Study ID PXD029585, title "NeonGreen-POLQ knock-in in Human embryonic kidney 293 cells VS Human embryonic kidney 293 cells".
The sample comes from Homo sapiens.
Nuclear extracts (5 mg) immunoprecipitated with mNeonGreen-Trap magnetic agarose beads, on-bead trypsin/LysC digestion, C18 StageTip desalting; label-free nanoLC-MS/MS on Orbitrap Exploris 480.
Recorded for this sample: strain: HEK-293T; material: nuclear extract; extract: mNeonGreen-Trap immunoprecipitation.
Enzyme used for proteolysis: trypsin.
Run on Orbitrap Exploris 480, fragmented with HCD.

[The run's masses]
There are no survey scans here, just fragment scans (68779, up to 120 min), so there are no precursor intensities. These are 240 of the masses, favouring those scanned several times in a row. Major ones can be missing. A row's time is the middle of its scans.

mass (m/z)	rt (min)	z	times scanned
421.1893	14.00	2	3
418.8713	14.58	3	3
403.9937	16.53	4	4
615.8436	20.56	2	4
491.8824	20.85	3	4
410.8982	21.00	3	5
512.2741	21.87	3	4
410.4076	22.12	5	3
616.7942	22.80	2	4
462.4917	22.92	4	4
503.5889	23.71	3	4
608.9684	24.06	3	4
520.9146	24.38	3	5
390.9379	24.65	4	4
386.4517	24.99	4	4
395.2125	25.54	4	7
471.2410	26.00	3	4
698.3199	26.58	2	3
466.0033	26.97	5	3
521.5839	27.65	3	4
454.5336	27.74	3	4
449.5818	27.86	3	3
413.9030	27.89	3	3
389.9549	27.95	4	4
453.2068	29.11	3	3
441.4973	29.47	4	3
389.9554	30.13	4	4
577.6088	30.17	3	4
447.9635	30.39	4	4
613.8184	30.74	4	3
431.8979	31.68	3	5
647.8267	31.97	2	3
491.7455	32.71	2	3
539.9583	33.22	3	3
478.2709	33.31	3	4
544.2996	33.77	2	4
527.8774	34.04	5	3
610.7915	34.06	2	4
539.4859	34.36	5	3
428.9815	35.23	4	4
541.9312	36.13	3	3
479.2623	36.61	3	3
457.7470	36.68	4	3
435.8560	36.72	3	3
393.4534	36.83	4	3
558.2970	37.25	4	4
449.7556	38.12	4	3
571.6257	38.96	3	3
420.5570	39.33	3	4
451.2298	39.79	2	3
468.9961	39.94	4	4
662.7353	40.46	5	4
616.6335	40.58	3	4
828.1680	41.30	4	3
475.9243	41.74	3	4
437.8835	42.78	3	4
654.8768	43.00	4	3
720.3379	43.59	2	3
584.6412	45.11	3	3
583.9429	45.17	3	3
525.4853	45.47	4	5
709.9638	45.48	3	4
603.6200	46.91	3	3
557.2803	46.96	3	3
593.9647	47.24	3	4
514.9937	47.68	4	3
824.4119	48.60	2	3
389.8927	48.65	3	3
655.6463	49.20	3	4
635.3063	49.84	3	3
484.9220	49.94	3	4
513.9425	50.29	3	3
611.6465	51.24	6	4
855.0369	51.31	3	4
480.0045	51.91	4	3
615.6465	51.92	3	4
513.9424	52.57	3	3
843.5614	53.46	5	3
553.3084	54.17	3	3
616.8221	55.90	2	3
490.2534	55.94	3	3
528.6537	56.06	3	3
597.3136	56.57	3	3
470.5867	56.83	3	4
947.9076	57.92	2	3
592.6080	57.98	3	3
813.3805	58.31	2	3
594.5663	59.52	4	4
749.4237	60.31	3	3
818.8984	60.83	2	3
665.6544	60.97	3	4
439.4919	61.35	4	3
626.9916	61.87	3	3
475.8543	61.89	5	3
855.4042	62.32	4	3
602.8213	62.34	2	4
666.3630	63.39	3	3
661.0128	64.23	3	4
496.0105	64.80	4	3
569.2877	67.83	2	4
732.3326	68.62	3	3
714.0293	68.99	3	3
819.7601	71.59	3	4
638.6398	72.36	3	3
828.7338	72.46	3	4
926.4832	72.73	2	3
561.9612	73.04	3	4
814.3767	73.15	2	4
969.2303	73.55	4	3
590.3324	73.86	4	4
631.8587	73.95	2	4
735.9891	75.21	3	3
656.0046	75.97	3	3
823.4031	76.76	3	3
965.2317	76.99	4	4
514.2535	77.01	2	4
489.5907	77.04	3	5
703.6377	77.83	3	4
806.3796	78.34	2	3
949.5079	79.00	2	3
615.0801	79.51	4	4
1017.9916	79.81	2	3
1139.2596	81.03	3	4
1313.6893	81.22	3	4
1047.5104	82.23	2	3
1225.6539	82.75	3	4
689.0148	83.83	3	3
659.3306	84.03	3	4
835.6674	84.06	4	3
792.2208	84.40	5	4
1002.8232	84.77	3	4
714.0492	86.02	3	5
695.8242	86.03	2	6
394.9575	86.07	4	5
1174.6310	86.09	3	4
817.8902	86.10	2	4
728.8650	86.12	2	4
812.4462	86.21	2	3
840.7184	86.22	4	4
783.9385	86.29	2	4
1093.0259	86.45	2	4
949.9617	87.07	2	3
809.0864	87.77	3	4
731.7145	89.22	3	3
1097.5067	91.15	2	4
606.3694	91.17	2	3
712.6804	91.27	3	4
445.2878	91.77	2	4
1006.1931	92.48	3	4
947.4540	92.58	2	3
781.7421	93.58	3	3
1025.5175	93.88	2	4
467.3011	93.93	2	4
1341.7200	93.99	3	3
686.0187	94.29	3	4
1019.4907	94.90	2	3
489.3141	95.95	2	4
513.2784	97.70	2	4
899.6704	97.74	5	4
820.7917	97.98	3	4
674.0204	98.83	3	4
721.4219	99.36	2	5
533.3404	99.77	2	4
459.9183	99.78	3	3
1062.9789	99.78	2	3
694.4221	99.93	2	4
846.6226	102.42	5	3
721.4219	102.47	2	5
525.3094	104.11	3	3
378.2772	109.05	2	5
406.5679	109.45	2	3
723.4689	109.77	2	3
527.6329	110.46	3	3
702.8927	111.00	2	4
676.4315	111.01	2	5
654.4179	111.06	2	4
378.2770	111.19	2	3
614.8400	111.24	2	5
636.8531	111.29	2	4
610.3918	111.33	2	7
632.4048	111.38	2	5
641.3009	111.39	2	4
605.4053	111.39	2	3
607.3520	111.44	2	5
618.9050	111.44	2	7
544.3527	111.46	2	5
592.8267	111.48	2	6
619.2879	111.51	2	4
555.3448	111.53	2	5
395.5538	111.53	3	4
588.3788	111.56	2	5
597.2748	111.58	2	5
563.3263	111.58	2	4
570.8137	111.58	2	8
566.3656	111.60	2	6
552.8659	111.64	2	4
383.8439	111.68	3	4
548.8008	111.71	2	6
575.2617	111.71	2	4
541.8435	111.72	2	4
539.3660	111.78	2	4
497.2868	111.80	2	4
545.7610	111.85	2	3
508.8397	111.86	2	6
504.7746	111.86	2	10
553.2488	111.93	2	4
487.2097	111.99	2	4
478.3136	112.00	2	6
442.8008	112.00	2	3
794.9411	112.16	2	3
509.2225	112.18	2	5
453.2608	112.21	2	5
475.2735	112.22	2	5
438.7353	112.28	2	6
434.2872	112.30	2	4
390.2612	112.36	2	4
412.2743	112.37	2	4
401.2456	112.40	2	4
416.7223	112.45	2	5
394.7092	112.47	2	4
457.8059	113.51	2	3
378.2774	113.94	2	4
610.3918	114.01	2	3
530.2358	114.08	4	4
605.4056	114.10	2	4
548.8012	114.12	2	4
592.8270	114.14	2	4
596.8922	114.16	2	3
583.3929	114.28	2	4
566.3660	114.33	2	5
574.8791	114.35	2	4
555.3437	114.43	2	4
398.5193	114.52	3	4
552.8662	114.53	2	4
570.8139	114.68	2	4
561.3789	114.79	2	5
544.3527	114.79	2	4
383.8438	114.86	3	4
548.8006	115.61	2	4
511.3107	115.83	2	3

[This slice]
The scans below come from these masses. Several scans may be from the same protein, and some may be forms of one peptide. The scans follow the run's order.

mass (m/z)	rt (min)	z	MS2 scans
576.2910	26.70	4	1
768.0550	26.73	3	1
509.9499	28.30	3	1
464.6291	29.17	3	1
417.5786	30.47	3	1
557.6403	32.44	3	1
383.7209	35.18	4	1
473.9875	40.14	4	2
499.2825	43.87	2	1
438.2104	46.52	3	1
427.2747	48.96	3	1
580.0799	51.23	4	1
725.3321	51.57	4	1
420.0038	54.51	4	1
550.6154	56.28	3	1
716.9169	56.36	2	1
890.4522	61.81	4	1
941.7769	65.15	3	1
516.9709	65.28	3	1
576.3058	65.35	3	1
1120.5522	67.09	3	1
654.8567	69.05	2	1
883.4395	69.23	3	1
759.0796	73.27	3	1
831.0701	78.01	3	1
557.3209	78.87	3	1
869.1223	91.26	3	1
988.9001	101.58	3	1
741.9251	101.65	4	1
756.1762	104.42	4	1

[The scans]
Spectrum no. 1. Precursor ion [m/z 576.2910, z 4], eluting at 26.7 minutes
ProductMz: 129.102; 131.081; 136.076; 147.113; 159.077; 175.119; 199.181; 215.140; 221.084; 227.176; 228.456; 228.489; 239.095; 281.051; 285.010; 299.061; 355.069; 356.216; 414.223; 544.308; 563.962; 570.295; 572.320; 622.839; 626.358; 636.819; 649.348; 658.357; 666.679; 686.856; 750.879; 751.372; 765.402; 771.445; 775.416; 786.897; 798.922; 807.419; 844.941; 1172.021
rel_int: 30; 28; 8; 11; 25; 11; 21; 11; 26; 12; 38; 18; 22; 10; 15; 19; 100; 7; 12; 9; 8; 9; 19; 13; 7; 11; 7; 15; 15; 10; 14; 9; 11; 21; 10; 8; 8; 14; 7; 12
Peak identities: {"y1 +K": 147.113, "y7": 771.445, "y10++ +PKM[Oxidation]": 572.320, "y11++ +T": 622.839, "y12++ +A": 658.357, "y14++ +DV": 765.402, "b2 +SA": 159.077, "y1-H2O": 129.102, "y12-CH4SO++": 626.358, "y12-H2O++": 649.348, "a2": 131.081}
Best match: SAQQEASADVATPKM[Oxidation]PGQSVRK [90%]

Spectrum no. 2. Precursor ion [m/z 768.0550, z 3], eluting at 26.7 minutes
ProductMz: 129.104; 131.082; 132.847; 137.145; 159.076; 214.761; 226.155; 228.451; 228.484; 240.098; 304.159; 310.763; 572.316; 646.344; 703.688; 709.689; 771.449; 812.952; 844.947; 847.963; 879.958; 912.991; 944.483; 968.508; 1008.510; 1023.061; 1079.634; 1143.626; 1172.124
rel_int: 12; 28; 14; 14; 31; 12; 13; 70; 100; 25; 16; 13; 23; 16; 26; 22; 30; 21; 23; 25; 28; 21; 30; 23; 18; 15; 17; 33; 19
Same neutral mass as scan 1, at another charge and at about the same time. Shared peaks include scan 1's b2, y7 and y10++.
Peak identities: {"y7": 771.449, "y10 +PKM[Oxidation]": 1143.626, "y10++": 572.316, "y17++": 879.958, "y18++ +E": 944.483, "y19++ +Q": 1008.510, "b2 +SA": 159.076, "y10-CH4SO": 1079.634, "y17-CH4SO++": 847.963, "a2": 131.082}
Best match: SAQQEASADVATPKM[Oxidation]PGQSVRK [90%]

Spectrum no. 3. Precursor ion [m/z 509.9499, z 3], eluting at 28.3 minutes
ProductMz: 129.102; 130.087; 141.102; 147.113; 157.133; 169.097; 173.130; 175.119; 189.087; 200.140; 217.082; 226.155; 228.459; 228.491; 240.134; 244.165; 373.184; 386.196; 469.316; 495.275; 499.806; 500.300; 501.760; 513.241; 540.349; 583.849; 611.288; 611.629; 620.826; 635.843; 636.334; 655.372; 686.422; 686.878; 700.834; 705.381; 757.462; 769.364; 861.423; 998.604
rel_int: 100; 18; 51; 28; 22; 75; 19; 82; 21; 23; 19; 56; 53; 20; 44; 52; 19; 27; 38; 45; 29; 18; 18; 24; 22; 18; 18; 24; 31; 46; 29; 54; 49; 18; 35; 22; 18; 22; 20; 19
Peak identities: {"y1 +R": 175.119, "y6": 686.422, "y7 +A": 757.462, "y11++": 635.843, "b3 +TRD": 373.184, "b6++ +QNR": 386.196, "b11++": 620.826, "y12-NH3++": 705.381}
Best match: TRDQNRAPSLTLR [99%]

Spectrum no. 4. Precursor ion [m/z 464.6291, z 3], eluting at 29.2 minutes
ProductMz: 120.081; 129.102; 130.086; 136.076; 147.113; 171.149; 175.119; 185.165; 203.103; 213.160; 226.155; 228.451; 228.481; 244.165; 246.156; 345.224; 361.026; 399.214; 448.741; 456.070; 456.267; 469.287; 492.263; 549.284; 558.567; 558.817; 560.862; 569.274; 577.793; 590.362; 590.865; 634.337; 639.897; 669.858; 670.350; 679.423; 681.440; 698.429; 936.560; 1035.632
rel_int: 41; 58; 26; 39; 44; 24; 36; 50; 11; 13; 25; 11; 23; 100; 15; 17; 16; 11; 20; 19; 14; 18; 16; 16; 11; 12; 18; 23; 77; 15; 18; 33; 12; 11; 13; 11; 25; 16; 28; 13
Peak identities: {"y1 +K": 147.113, "y2 +P": 244.165, "y11++": 590.362, "y12++ +V": 639.897, "b2 +LV": 213.160, "b6": 681.440, "y1-H2O": 129.102, "y1-NH3": 130.086, "y2-H2O": 226.155, "a2": 185.165, "internal SRPK": 469.287, "y11++ 13C": 590.865}
Best match: LVSRPKPLSAVPK [90%]

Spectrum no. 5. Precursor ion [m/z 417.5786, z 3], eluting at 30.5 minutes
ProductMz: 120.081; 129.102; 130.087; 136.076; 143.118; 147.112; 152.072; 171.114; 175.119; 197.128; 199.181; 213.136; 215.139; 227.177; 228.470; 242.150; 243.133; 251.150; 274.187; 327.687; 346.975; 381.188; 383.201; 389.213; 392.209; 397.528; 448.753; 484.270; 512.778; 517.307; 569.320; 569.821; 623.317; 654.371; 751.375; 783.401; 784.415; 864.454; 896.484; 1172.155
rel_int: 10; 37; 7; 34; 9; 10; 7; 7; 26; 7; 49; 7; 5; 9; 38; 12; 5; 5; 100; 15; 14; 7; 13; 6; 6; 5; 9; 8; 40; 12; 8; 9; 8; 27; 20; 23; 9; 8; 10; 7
Peak identities: {"y1 +R": 175.119, "y2 +V": 274.187, "y3 +D": 389.213, "y4 +K": 517.307, "y5 +H": 654.371, "y5++": 327.687, "y6 +E": 783.401, "y6++": 392.209, "y7 +L": 896.484, "y7++": 448.753, "y8++ +A": 484.270, "y9++ +G": 512.778, "y10++ +L": 569.320, "b2 +LL": 227.177, "y6-H2O++": 383.201, "a2": 199.181, "internal LG-CO": 143.118, "internal LG": 171.114, "internal LE-CO": 215.139, "internal LGA": 242.150, "internal LE": 243.133, "internal HKD": 381.188, "y10++ 13C": 569.821}
Best match: LLGALEHKDVR [99%]

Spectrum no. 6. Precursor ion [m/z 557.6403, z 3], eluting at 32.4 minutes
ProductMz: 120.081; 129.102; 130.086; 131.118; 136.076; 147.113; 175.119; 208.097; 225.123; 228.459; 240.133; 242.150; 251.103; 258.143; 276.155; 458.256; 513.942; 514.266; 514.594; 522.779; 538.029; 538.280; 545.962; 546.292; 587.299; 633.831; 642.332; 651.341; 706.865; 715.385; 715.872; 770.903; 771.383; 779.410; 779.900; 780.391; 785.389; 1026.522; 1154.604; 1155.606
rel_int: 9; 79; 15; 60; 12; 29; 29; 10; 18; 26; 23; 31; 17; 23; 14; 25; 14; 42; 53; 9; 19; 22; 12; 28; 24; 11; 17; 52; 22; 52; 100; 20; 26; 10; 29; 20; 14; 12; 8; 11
Peak identities: {"y1 +K": 147.113, "y2 +E": 276.155, "y10++": 651.341, "y11++ +K": 715.385, "y12++ +Q": 779.410, "b2 +LQ": 242.150, "y1-H2O": 129.102, "y1-NH3": 130.086, "y2-H2O": 258.143, "y9-NH3": 1155.606, "y10-H2O++": 642.332, "y11-NH3++": 706.865, "y12-NH3++": 770.903, "b2-NH3": 225.123}
Best match: LQKEQLQRELEEK [99%]

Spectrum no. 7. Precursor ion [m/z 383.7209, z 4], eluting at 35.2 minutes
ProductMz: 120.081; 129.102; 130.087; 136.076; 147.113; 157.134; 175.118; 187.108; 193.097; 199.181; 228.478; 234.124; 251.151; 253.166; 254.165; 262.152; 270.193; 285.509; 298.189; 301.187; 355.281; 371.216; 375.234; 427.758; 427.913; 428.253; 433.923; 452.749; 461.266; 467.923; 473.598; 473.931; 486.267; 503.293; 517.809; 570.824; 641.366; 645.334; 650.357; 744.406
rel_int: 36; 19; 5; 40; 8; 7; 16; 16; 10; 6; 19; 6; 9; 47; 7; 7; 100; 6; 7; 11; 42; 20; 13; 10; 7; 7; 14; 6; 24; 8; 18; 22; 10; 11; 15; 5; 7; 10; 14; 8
Peak identities: {"y1 +R": 175.118, "y2 +S": 262.152, "y3 +L": 375.234, "y4 +Q": 503.293, "y5 +F": 650.357, "y10++": 641.366, "y10+++": 427.913, "y11+++ +H": 473.598, "b2 +LH": 251.151, "y4-NH3": 486.267, "immonium F": 120.081, "y11+++ 13C": 473.931}
Best match: LHQRLPHFQLSR [99%]

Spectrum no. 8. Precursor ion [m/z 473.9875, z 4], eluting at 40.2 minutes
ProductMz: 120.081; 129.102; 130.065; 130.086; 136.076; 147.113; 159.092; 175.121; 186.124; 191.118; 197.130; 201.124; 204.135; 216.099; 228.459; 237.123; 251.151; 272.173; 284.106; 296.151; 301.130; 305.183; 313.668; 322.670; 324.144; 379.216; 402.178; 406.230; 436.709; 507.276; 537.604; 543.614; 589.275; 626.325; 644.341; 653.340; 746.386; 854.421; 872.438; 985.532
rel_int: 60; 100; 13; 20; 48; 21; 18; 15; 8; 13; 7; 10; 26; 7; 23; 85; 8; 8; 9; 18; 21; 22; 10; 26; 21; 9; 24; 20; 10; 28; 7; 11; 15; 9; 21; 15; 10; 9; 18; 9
Peak identities: {"y1 +K": 147.113, "y2 +G": 204.135, "y3 +T": 305.183, "y4 +T": 406.230, "y5 +T": 507.276, "y6 +H": 644.341, "y6++": 322.670, "y7++ +I": 379.216, "y8 +D": 872.438, "y12++": 653.340, "y13++ +W": 746.386, "y14+++ +H": 543.614, "b3 +TYH": 402.178, "y1-H2O": 129.102, "y1-NH3": 130.086, "y2-H2O": 186.124, "y6-H2O": 626.325, "y6-H2O++": 313.668, "y8-H2O": 854.421, "a2": 237.123, "internal IH": 251.151, "internal HW-CO": 296.151, "internal YH": 301.130, "internal HW": 324.144, "immonium F": 120.081, "immonium Y": 136.076, "immonium W": 159.092}
Best match: TYHWASFKDIHTTTGK [99%]

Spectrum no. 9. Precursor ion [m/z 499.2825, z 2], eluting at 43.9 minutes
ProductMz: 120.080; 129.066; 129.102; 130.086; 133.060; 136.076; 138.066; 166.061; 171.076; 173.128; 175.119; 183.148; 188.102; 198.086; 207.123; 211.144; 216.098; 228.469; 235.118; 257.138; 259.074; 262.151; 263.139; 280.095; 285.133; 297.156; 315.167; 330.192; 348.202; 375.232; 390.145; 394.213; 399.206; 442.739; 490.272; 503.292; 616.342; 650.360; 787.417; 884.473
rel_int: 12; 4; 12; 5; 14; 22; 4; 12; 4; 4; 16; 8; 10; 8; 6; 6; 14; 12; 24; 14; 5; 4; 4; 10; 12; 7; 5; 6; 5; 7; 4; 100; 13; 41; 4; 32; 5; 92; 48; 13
Compared with scan 7, this peptide measures about 534.30 Da lighter. The peaks in common include that scan's y1, y2, y3, y4 and y5.
Peak identities: {"y1 +R": 175.119, "y2 +S": 262.151, "y3 +L": 375.232, "y4 +Q": 503.292, "y5 +F": 650.360, "y6 +H": 787.417, "y6++": 394.213, "y7 +P": 884.473, "y7++": 442.739, "b2 +LP": 211.144, "b3 +H": 348.202, "b3-H2O": 330.192, "a2": 183.148, "parent-H2O++": 490.272, "internal PH-CO": 207.123, "internal PH": 235.118, "internal HF-CO": 257.138, "internal HF": 285.133, "immonium F": 120.080}
Best match: LPHFQLSR [99%]

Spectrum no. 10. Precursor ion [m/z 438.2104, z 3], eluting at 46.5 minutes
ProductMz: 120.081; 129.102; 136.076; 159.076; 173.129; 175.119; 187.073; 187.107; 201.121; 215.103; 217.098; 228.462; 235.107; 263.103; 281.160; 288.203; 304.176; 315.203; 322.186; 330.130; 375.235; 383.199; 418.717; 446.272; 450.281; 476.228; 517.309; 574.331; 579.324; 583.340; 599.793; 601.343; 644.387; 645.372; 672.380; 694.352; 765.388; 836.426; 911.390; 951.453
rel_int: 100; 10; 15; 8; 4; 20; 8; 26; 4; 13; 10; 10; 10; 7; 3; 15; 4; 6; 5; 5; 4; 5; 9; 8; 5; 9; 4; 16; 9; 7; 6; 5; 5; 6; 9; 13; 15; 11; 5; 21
Peak identities: {"y1 +R": 175.119, "y2 +F": 322.186, "y3 +K": 450.281, "y4 +E": 579.324, "y5 +D": 694.352, "y6 +A": 765.388, "y6++": 383.199, "y7 +A": 836.426, "y7++": 418.717, "y8 +D": 951.453, "y8++": 476.228, "b2 +FD": 263.103, "y2-H2O": 304.176, "y4-H2O++": 281.160, "a2": 235.107, "internal DA-CO": 159.076, "internal DA": 187.073, "internal DV-CO": 187.107, "internal DV": 215.103, "internal DVD": 330.130, "immonium F": 120.081}
Best match: FDVDAADEKFR [99%]

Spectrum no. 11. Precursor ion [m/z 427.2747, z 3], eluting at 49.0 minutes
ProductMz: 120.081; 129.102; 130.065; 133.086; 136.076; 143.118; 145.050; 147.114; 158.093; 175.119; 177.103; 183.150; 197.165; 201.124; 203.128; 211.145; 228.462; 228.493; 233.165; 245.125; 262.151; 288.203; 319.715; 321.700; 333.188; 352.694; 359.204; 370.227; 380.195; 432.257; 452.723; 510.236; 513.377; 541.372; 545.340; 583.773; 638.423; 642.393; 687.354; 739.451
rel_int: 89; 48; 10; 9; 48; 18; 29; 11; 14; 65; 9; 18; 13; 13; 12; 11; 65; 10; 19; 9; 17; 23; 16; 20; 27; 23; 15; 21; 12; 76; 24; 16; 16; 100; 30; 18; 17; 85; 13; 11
Peak identities: {"y1 +R": 175.119, "y2 +S": 262.151, "y3 +A": 333.188, "y4 +V": 432.257, "y5 +I": 545.340, "y6 +P": 642.393, "y6++": 321.700, "y7 +P": 739.451, "y7++": 370.227, "b5": 541.372, "b6 +P": 638.423, "b6++": 319.715, "y1-NH3": 158.093, "y2-NH3": 245.125, "a5": 513.377, "internal LP-CO": 183.150, "internal TV": 201.124, "internal LP": 211.145}
Best match: KTVVLPPIVASR [99%]

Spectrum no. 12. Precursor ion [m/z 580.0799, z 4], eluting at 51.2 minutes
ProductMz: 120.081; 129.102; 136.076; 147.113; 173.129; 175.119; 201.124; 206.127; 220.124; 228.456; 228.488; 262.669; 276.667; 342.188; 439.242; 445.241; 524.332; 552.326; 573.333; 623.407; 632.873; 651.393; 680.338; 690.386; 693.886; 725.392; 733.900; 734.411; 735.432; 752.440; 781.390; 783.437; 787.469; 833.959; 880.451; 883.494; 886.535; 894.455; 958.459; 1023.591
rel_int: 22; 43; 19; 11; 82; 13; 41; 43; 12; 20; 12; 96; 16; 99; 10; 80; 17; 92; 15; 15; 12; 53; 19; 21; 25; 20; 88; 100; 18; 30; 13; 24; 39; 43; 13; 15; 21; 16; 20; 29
Peak identities: {"y1 +K": 147.113, "y4 +PNS": 445.241, "y5 +K": 573.333, "y7 +TL": 787.469, "y8 +V": 886.535, "y9 +H": 1023.591, "y11++ +LQ": 632.873, "y12++ +D": 690.386, "y13++ +S": 733.900, "y14++ +V": 783.437, "y15++ +T": 833.959, "y16++ +V": 883.494, "b3 +ARN": 342.188, "b4 +P": 439.242, "b4++": 220.124, "b5 +L": 552.326, "b5++": 276.667, "b6 +V": 651.393, "b7 +T": 752.440, "y1-H2O": 129.102, "y13-NH3++": 725.392, "a5": 524.332, "internal VT-CO": 173.129, "internal VT": 201.124}
Best match: ARNPLVTVSDLQHVTLKPNSK [99%]

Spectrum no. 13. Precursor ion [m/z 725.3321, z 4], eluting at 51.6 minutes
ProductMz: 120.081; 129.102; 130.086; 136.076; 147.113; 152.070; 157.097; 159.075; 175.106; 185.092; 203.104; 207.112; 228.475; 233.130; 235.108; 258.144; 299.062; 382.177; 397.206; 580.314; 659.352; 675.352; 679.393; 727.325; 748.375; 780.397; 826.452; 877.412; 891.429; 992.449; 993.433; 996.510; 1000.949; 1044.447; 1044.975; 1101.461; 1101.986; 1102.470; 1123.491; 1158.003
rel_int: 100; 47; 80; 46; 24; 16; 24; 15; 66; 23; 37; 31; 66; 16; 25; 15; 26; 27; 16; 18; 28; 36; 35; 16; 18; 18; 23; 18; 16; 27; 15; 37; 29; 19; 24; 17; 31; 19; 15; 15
Peak identities: {"y1 +K": 147.113, "y7": 748.375, "y8 +E": 877.412, "y9 +D": 992.449, "y10 +M": 1123.491, "y17++": 1000.949, "y18++ +S": 1044.447, "y20++ +LN": 1158.003, "b2 +TT": 203.104, "y1-H2O": 129.102, "y1-NH3": 130.086, "y2-H2O": 258.144, "b2-H2O": 185.092, "a2": 175.106, "internal SF-CO": 207.112, "internal SF": 235.108, "internal SFF": 382.177, "immonium F": 120.081}
Best match: TTSFFLNSPEKEHQEMDEGSQSLEK [90%]

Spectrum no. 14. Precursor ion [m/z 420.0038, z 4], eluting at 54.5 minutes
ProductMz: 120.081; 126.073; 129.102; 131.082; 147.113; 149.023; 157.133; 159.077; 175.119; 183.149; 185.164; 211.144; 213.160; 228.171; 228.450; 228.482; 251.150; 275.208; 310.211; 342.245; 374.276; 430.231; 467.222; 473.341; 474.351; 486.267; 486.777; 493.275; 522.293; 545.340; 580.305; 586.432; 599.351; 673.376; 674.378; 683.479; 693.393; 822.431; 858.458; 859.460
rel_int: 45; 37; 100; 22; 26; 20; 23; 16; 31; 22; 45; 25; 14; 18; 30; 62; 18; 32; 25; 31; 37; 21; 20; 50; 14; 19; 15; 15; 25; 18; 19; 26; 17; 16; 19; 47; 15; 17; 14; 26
Peak identities: {"y1 +K": 147.113, "y2 +K": 275.208, "y3 +V": 374.276, "y4 +V": 473.341, "y5 +L": 586.432, "y6 +P": 683.479, "y6++": 342.245, "b2 +AS": 159.077, "y1-H2O": 129.102, "a2": 131.082, "internal PLV": 310.211, "internal SELH": 467.222, "internal ELHL": 493.275}
Best match: ASELHLLETPLVVKK [99%]

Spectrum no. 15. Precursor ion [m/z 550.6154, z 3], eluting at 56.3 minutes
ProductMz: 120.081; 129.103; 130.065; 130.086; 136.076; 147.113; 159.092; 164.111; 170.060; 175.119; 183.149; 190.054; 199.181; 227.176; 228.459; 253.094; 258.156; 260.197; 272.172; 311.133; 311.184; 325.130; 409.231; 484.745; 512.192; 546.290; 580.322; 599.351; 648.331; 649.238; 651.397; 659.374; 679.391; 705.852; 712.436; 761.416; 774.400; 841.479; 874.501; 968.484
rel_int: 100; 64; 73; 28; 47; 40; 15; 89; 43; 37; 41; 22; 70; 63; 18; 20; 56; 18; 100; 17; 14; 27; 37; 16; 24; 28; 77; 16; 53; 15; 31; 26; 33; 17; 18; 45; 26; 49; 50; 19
Peak identities: {"y1 +R": 175.119, "y4 +NKE": 546.290, "y5 +L": 659.374, "immonium Y": 136.076}
Best match: GQPLYLSCELNKER [60%] or SVDFHFRTDERIK [5%]
Another sequence also explains some of the peaks.

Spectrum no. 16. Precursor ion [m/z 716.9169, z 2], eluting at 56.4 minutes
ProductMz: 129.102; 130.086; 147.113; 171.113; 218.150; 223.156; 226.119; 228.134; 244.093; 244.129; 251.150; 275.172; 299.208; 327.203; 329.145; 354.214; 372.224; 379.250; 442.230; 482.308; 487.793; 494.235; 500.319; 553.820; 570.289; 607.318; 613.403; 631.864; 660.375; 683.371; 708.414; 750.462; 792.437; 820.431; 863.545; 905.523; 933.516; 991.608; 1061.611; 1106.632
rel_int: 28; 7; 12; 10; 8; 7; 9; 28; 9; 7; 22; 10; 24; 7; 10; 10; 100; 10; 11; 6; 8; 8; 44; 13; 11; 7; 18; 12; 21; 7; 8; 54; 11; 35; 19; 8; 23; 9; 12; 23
Peak identities: {"y1 +K": 147.113, "y2 +Q": 275.172, "b9++": 487.793, "y1-H2O": 129.102, "y1-NH3": 130.086, "y4-NH3": 442.230, "parent-NH3++": 708.414}
Best match: KLKTGGNFKPSQK [50%] or KLKTGGNFKSPQK [40%]
The peaks leave doubt about the order of one residue pair.

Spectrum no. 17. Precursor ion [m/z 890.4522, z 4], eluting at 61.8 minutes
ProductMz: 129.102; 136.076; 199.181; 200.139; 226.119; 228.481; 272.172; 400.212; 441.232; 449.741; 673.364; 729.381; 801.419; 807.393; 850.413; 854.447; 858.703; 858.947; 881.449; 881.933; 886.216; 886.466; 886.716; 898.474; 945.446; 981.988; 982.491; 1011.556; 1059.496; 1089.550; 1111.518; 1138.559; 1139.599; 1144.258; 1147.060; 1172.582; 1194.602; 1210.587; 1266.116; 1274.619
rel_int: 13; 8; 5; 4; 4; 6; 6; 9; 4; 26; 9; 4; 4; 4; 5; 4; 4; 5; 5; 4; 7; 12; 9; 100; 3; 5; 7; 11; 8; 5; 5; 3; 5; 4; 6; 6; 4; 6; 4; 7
Peak identities: {"y2 +PR": 272.172, "y6": 673.364, "y7 +Q": 801.419, "y8 +P": 898.474, "y8++": 449.741, "y9 +I": 1011.556, "b2 +AK": 200.139, "b7": 729.381, "b9 +SE": 945.446, "b10 +N": 1059.496, "b11 +I": 1172.582, "b18++": 981.988, "b20++ +SQ": 1089.550, "b22++ +NQ": 1210.587, "b22+++": 807.393, "b23++ +Q": 1274.619, "y8-NH3": 881.449, "y8-NH3++": 441.232, "b23-NH3++": 1266.116, "internal PQ": 226.119, "immonium Y": 136.076, "b18++ 13C": 982.491}
Best match: AKEISEASENIYSDVRGLSQNQQIPQNSVTPR [90%]

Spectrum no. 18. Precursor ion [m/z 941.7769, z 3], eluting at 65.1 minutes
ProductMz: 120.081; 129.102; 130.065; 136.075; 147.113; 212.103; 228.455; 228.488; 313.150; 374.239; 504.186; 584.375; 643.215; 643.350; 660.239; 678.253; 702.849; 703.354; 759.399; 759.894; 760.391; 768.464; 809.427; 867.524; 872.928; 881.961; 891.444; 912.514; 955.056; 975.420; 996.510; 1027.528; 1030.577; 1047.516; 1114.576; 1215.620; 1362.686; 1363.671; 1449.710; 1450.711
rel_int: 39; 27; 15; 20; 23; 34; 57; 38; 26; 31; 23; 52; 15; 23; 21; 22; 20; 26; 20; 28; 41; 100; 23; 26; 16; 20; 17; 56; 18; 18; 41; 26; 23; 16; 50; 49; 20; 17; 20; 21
Peak identities: {"y1 +K": 147.113, "y4 +GGI": 374.239, "y6 +PL": 584.375, "y8 +PS": 768.464, "y10 +GS": 912.514, "y11 +D": 1027.528, "y12 +S": 1114.576, "y13 +T": 1215.620, "y14 +F": 1362.686, "y15 +S": 1449.710, "b4": 504.186, "b6 +SS": 678.253, "b9 +PSI": 975.420, "y1-H2O": 129.102, "y18-NH3++": 872.928, "b2-CH4SO": 212.103, "b6-H2O": 660.239, "internal PNT": 313.150, "immonium F": 120.081, "y15 13C": 1450.711}
Best match: M[Oxidation]QNNSSPSISPNTSFTSDGSPSPLGGIK [90%]

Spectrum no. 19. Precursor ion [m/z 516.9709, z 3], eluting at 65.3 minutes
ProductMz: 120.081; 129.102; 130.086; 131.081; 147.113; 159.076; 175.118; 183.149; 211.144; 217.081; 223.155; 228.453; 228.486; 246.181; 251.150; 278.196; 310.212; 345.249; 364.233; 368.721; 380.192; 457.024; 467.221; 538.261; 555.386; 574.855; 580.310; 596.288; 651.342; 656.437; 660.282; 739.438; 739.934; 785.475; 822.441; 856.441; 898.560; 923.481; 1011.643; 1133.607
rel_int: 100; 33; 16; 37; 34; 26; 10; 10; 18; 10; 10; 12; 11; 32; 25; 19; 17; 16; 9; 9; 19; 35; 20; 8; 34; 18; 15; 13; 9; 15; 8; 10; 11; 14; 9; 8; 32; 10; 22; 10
Relative to scan 14, this peptide measures about 128.10 Da lighter. Shared peaks include scan 14's b2 and y1. Shifted by that mass, divided by the ion's charge: scan 14's y3 to 246.181 (y2 here), y4 to 345.249 (y3 here), y6 to 555.386 (y5 here), y6++ to 278.196 (y5++ here).
Peak identities: {"y1 +K": 147.113, "y2 +V": 246.181, "y3 +V": 345.249, "y5 +PL": 555.386, "y5++": 278.196, "y6 +T": 656.437, "y7 +E": 785.475, "y8 +L": 898.560, "y9 +L": 1011.643, "y10++ +H": 574.855, "y13++ +SEL": 739.438, "b2 +AS": 159.076, "b5 +ELH": 538.261, "b6 +L": 651.342, "y1-H2O": 129.102, "y1-NH3": 130.086, "a2": 131.081, "internal PL-CO": 183.149, "internal PL": 211.144, "internal SE": 217.081, "internal LH-CO": 223.155, "internal LH": 251.150, "internal PLV": 310.212, "internal LHL": 364.233, "internal ELH": 380.192, "internal SELH": 467.221, "y13++ 13C": 739.934}
Best match: ASELHLLETPLVVK [99%]

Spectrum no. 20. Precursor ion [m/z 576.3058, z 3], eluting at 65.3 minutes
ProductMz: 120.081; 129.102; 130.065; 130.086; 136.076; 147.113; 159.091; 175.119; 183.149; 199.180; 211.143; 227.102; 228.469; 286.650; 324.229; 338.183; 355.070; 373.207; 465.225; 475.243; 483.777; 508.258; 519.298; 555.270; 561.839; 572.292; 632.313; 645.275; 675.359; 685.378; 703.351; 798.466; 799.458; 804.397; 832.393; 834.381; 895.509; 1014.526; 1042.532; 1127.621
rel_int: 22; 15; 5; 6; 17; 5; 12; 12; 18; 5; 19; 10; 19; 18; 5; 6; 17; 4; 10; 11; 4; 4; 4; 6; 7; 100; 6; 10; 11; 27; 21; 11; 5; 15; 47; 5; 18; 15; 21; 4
Peak identities: {"y1 +R": 175.119, "y3 +WN": 475.243, "y4 +P": 572.292, "y4++": 286.650, "y5 +L": 685.378, "y6 +L": 798.466, "y7 +P": 895.509, "b6": 632.313, "b7 +A": 703.351, "b8 +E": 832.393, "b9++ +P": 465.225, "b10 +L": 1042.532, "y4-NH3": 555.270, "a7": 675.359, "a8": 804.397, "internal PL-CO": 183.149, "internal PL": 211.143, "internal EP": 227.102, "internal PLL": 324.229, "immonium F": 120.081, "immonium W": 159.091}
Best match: FDRGVGAEPLLPWNR [99%]

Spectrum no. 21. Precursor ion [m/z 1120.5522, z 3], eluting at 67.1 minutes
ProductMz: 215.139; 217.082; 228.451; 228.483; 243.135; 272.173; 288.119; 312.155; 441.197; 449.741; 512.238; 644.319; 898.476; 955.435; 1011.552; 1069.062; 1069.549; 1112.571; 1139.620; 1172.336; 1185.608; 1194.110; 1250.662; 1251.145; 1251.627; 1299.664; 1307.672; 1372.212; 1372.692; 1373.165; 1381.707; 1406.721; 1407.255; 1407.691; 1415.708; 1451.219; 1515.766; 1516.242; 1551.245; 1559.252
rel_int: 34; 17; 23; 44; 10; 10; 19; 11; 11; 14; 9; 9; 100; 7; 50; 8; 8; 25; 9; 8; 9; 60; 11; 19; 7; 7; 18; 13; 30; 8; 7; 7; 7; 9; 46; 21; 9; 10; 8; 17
Against scan 17, the neutral mass is about 199.14 Da lighter. Shared peaks include that scan's y2, y8, y8++ and y9.
Peak identities: {"y2 +PR": 272.173, "y8": 898.476, "y8++": 449.741, "y9 +I": 1011.552, "y10 +Q": 1139.620, "y12 +NQ": 1381.707, "y19++": 1069.062, "y20++ +S": 1112.571, "y21++ +Y": 1194.110, "y22++ +I": 1250.662, "y23++ +N": 1307.672, "y24++ +E": 1372.212, "y25++ +S": 1415.708, "y26++ +A": 1451.219, "y27++ +E": 1515.766, "y28++ +S": 1559.252, "b2 +EI": 243.135, "y21-NH3++": 1185.608, "y25-H2O++": 1406.721, "b3-H2O": 312.155, "b4-H2O": 441.197, "b5-H2O": 512.238, "b9-H2O": 955.435, "a2": 215.139, "internal SE": 217.082, "internal SEA": 288.119}
Best match: EISEASENIYSDVRGLSQNQQIPQNSVTPR [99%]

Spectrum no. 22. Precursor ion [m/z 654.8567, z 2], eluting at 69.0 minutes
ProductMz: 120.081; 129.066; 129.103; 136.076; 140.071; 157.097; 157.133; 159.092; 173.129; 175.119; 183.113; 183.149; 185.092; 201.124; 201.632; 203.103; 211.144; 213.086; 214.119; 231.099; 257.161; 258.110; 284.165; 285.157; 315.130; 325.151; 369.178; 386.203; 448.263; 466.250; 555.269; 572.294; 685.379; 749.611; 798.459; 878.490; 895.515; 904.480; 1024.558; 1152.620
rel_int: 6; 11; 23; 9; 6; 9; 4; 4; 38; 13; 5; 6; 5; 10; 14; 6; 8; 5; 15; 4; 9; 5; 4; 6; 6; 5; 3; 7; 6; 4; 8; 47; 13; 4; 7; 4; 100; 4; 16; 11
Against scan 20, the neutral mass is about 418.20 Da lighter. The peaks in common include scan 20's y1, y4, y5, y6 and y7. Shifted by that mass: scan 20's b6 to 214.119 (b3 here), b7 to 285.157 (b4 here).
Peak identities: {"y1 +R": 175.119, "y4 +PWN": 572.294, "y5 +L": 685.379, "y6 +L": 798.459, "y7 +P": 895.515, "y7++": 448.263, "y8 +E": 1024.558, "y10 +GA": 1152.620, "b2 +GV": 157.097, "b3 +G": 214.119, "b4 +A": 285.157, "y4-NH3": 555.269, "y7-NH3": 878.490, "a2": 129.103, "a4": 257.161, "internal GA": 129.066, "internal PL-CO": 183.149, "internal PL": 211.144, "internal GAE": 258.110, "immonium W": 159.092}
Best match: GVGAEPLLPWNR [99%]

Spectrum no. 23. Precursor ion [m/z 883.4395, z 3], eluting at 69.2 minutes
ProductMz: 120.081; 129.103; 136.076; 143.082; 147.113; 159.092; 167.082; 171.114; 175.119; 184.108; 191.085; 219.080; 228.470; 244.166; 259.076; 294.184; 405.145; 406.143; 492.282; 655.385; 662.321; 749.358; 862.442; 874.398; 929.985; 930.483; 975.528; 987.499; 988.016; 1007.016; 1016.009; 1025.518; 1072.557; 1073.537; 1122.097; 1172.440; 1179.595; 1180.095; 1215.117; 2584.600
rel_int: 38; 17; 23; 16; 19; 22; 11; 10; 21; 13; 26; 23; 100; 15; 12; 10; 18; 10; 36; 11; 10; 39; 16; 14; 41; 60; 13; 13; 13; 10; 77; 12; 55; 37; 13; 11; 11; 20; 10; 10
Peak identities: {"y1 +R": 175.119, "y18++": 929.985, "y19++ +D": 987.499, "y20++ +G": 1016.009, "y21++ +L": 1072.557, "y23++ +DV": 1179.595, "y24++ +A": 1215.117, "b2 +SM": 219.080, "b4 +AD": 405.145, "a2": 191.085, "y18++ 13C": 930.483, "y23++ 13C": 1180.095}
Best match: SMADVLGDGGNSSLTISEGPIVSERR with an M+1 precursor [90%]

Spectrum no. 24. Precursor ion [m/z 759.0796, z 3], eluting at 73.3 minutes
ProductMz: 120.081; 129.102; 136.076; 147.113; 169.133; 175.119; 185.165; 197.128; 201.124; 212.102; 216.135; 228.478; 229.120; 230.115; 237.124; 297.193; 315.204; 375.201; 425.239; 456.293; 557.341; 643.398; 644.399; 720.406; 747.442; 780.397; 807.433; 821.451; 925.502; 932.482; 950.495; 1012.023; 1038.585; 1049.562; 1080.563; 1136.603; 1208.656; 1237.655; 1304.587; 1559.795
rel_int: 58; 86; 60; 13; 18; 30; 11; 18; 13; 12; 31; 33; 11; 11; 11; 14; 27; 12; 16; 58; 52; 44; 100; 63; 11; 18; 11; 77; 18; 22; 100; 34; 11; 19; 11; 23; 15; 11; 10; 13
Peak identities: {"y1 +R": 175.119, "y4 +PAI": 456.293, "y5 +T": 557.341, "y6 +Y": 720.406, "y7 +T": 821.451, "y8 +E": 950.495, "y9 +V": 1049.562, "y10 +S": 1136.603, "y11 +T": 1237.655, "y17++": 932.482, "b2 +SK": 216.135, "b3 +V": 315.204, "b9": 925.502, "b10 +L": 1038.585, "b3-H2O": 297.193, "b12-H2O": 1208.656, "internal VP-CO": 169.133, "internal VP": 197.128, "internal LD-CO": 201.124, "internal LD": 229.120, "internal PVLD": 425.239, "immonium Y": 136.076}
Best match: SKVPVLDEGLTSVETYTPAIR [99%]

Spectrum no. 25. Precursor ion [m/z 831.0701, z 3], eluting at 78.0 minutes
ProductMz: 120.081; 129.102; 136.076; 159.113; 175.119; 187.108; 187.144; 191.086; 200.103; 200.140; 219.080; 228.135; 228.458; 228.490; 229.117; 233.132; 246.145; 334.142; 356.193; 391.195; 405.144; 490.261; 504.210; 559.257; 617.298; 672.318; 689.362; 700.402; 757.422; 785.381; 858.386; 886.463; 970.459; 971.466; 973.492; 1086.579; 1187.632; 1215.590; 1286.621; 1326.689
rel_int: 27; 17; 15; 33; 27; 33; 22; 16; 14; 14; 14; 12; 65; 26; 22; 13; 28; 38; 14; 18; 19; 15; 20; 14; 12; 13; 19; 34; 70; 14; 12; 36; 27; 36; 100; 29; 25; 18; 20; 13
Peak identities: {"y1 +R": 175.119, "y3 +SE": 391.195, "y4 +V": 490.261, "y6 +PI": 700.402, "y7 +G": 757.422, "y8 +E": 886.463, "y9 +S": 973.492, "y10 +I": 1086.579, "y11 +T": 1187.632, "b2 +SM": 219.080, "b4 +AD": 405.144, "b5 +V": 504.210, "b6 +L": 617.298, "a2": 191.086, "internal VS-CO": 159.113, "internal VS": 187.108}
Best match: SMADVLGDGGNSSLTISEGPIVSER [99%]

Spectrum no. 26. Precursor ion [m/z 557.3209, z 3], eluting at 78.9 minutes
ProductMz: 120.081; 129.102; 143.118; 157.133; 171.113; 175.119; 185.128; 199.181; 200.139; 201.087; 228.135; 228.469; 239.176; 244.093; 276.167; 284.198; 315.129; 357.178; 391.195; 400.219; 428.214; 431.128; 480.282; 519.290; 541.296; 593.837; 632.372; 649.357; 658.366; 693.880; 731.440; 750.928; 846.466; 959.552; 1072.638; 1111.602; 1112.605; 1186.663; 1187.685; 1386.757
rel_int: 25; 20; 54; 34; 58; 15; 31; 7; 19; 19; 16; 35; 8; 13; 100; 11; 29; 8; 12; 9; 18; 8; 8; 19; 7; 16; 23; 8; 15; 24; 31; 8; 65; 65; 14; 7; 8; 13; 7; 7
Peak identities: {"y1 +R": 175.119, "y2 +T": 276.167, "y3 +D": 391.195, "y4 +K": 519.290, "y5 +I": 632.372, "y6 +V": 731.440, "y7 +D": 846.466, "y8 +L": 959.552, "y8++": 480.282, "y9 +L": 1072.638, "y10 +N": 1186.663, "y10++": 593.837, "y11++ +E": 658.366, "y12 +A": 1386.757, "y12++": 693.880, "b2 +VA": 171.113, "b3 +I": 284.198, "y11-H2O++": 649.357, "a2": 143.118, "internal AI-CO": 157.133, "internal AI": 185.128, "internal NL-CO": 200.139, "internal AE": 201.087, "internal NL": 228.135, "internal EN": 244.093, "internal AEN": 315.129, "internal ENL": 357.178, "internal IAEN": 428.214}
Best match: VAIAENLLDVIKDTR [99%]

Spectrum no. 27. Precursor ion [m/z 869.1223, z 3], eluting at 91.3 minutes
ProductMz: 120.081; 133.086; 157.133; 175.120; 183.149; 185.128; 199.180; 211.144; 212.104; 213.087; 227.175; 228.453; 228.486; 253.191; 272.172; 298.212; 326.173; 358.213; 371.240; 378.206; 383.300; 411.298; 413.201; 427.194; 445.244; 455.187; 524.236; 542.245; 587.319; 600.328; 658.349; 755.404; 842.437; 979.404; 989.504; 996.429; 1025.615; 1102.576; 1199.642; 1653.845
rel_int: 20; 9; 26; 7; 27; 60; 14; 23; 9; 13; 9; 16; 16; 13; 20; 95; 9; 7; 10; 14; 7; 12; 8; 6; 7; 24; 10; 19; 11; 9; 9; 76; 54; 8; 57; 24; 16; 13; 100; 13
Peak identities: {"y1 +R": 175.120, "y2 +P": 272.172, "y3 +V": 371.240, "y5 +SE": 587.319, "y6 +A": 658.349, "y7 +P": 755.404, "y7++": 378.206, "y8 +S": 842.437, "y9 +F": 989.504, "y11 +PL": 1199.642, "y11++": 600.328, "b2 +AI": 185.128, "b3 +L": 298.212, "b4 +L": 411.298, "a2": 157.133, "a4": 383.300, "internal LP-CO": 183.149, "internal IL-CO": 199.180, "internal LP": 211.144, "internal PN": 212.104, "internal PD": 213.087, "internal IL": 227.175, "internal LPD": 326.173, "internal PLF": 358.213, "internal PDLS": 413.201, "internal PLFS": 445.244, "internal EPNN": 455.187, "internal PDLSE": 542.245, "immonium F": 120.081}
Best match: AILLPDLSEPNNEPLFSPASEVPR [99%]

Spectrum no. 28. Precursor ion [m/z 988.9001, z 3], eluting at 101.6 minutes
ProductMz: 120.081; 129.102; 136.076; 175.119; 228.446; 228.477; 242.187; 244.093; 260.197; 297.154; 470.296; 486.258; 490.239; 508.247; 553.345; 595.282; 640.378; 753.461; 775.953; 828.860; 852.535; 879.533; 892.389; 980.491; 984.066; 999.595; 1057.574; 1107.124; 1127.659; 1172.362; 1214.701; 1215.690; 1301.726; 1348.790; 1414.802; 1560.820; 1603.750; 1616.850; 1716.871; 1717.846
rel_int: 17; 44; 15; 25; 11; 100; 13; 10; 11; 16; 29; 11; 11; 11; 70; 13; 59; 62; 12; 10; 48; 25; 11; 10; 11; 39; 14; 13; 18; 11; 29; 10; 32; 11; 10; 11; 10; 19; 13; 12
Peak identities: {"y1 +R": 175.119, "y5": 553.345, "y6 +S": 640.378, "y7 +I": 753.461, "y8 +V": 852.535, "y9 +F": 999.595, "y10 +Q": 1127.659, "y11 +S": 1214.701, "y12 +S": 1301.726, "y13 +L": 1414.802, "y15 +SD": 1616.850, "b2 +KI": 242.187, "b4 +EV": 470.296, "b8": 879.533, "b14++": 775.953, "internal PAQ": 297.154, "immonium F": 120.081}
Best match: KIEVPAQLKELVSDLSSQFVISPPALR [99%]

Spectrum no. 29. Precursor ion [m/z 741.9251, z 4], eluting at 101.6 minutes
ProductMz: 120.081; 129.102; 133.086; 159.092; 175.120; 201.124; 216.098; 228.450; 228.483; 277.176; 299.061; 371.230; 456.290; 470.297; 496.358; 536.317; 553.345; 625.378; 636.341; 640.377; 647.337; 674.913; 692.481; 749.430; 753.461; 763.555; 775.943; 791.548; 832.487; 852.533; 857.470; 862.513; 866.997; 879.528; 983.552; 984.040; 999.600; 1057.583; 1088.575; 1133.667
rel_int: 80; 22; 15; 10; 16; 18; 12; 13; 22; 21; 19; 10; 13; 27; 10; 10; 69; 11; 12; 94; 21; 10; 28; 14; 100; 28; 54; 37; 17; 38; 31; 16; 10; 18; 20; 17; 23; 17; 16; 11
Same neutral mass as scan 28, in a different charge state and at about the same time. Shared peaks include scan 28's b8, b14++, y1, y5, y6, y7, y8 and y9.
Peak identities: {"y1 +R": 175.120, "y4 +PAL": 456.290, "y5 +P": 553.345, "y5++": 277.176, "y6 +S": 640.377, "y7 +I": 753.461, "y8 +V": 852.533, "y9 +F": 999.600, "b3 +KIE": 371.230, "b4 +V": 470.297, "b8": 879.528, "b11++ +KEL": 625.378, "b12++ +V": 674.913, "b14++ +SD": 775.943, "b15++ +L": 832.487, "b18++ +SSQ": 983.552, "y5-NH3": 536.317, "b16-H2O++": 866.997, "internal LS": 201.124, "internal SQ": 216.098, "immonium F": 120.081}
Best match: KIEVPAQLKELVSDLSSQFVISPPALR [99%]

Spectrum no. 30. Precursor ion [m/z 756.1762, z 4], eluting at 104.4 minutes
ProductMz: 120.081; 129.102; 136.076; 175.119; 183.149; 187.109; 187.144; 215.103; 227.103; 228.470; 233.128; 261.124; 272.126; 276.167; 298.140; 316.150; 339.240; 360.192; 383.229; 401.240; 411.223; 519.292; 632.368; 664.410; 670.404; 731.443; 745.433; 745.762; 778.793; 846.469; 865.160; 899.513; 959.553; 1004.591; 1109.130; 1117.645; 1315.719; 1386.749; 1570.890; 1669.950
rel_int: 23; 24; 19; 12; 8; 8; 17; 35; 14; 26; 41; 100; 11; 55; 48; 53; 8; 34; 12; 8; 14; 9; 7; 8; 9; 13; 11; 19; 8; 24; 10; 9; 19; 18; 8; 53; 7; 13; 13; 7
Against scan 26, this peptide measures about 1351.73 Da heavier. Recurring here: that scan's y1, y2, y4, y5, y6, y7, y8 and y12.
Peak identities: {"y1 +R": 175.119, "y2 +T": 276.167, "y4 +KD": 519.292, "y5 +I": 632.368, "y6 +V": 731.443, "y7 +D": 846.469, "y8 +L": 959.553, "y11 +ENL": 1315.719, "y12 +A": 1386.749, "y14 +AI": 1570.890, "y15 +V": 1669.950, "y18++ +PIK": 1004.591, "y20++ +PE": 1117.645, "y20+++": 745.433, "y23+++ +PYV": 865.160, "b2 +VD": 215.103, "b3 +T": 316.150, "y20-NH3++": 1109.130, "b3-H2O": 298.140, "b4-H2O": 411.223, "a2": 187.109, "internal PE": 227.103, "internal PY-CO": 233.128, "internal PY": 261.124, "internal PIK": 339.240, "internal PYV": 360.192, "immonium Y": 136.076, "y20+++ 13C": 745.762}
Best match: VDTLPYVPEPIKVAIAENLLDVIKDTR [99%]

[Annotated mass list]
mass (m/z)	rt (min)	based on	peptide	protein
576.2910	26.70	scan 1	SAQQEASADVATPKM[Oxidation]PGQSVRK	AHCTF1
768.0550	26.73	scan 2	SAQQEASADVATPKM[Oxidation]PGQSVRK	AHCTF1
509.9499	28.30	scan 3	TRDQNRAPSLTLR	TLCD3A
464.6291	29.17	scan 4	LVSRPKPLSAVPK	AHCTF1
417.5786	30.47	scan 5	LLGALEHKDVR	PIGA
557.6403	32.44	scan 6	LQKEQLQRELEEK	INCENP
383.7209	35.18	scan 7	LHQRLPHFQLSR	TMEM33
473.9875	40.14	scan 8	TYHWASFKDIHTTTGK	PTDSS1
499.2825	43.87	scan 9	LPHFQLSR	TMEM33
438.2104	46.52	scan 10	FDVDAADEKFR	XRN2
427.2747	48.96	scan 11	KTVVLPPIVASR	ZC3H11A
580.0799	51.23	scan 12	ARNPLVTVSDLQHVTLKPNSK	PRR11
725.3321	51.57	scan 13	TTSFFLNSPEKEHQEMDEGSQSLEK	AHCTF1
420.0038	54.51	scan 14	ASELHLLETPLVVKK	AHCTF1
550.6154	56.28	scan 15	GQPLYLSCELNKER (uncertain)	TTN, if the peptide is right
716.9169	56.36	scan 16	KLKTGGNFKPSQK (uncertain)	TFIP11, if the peptide is right
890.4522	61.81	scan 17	AKEISEASENIYSDVRGLSQNQQIPQNSVTPR	AHCTF1
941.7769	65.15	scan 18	M[Oxidation]QNNSSPSISPNTSFTSDGSPSPLGGIK	XRN2
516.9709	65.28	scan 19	ASELHLLETPLVVK	AHCTF1
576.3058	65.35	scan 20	FDRGVGAEPLLPWNR	XRN2
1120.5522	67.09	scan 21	EISEASENIYSDVRGLSQNQQIPQNSVTPR	AHCTF1
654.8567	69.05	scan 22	GVGAEPLLPWNR	XRN2
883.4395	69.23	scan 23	SMADVLGDGGNSSLTISEGPIVSERR with an M+1 precursor	AHCTF1
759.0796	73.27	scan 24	SKVPVLDEGLTSVETYTPAIR	AHCTF1
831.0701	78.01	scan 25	SMADVLGDGGNSSLTISEGPIVSER	AHCTF1
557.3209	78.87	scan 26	VAIAENLLDVIKDTR	AHCTF1
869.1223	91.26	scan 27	AILLPDLSEPNNEPLFSPASEVPR	AHCTF1
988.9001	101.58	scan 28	KIEVPAQLKELVSDLSSQFVISPPALR	AHCTF1
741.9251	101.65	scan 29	KIEVPAQLKELVSDLSSQFVISPPALR	AHCTF1
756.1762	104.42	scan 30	VDTLPYVPEPIKVAIAENLLDVIKDTR	AHCTF1

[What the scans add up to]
- Scans 1, 2, 4, 13, 14, 17, 19, 21, 23, 24, 25, 26, 27, 28, 29 and 30: 14 peptides of Protein ELYS (AHCTF1, Q8WYP5). These scans cover residues 1029-1041, 1167-1181, 1276-1300, 1426-1446, 1452-1477, 1654-1680, 1753-1774, 1779-1810, 2104-2127 and 2133-2159 of its 2266 residues.
- Scans 7 and 9: 2 peptides of Transmembrane protein 33 (TMEM33, P57088). These scans cover residues 70-81 of its 247 residues.
- Scans 10, 18, 20 and 22: 4 peptides of 5'-3' exoribonuclease 2 (XRN2, Q9H0D6). These scans cover residues 466-493, 525-535 and 881-895 of its 950 residues.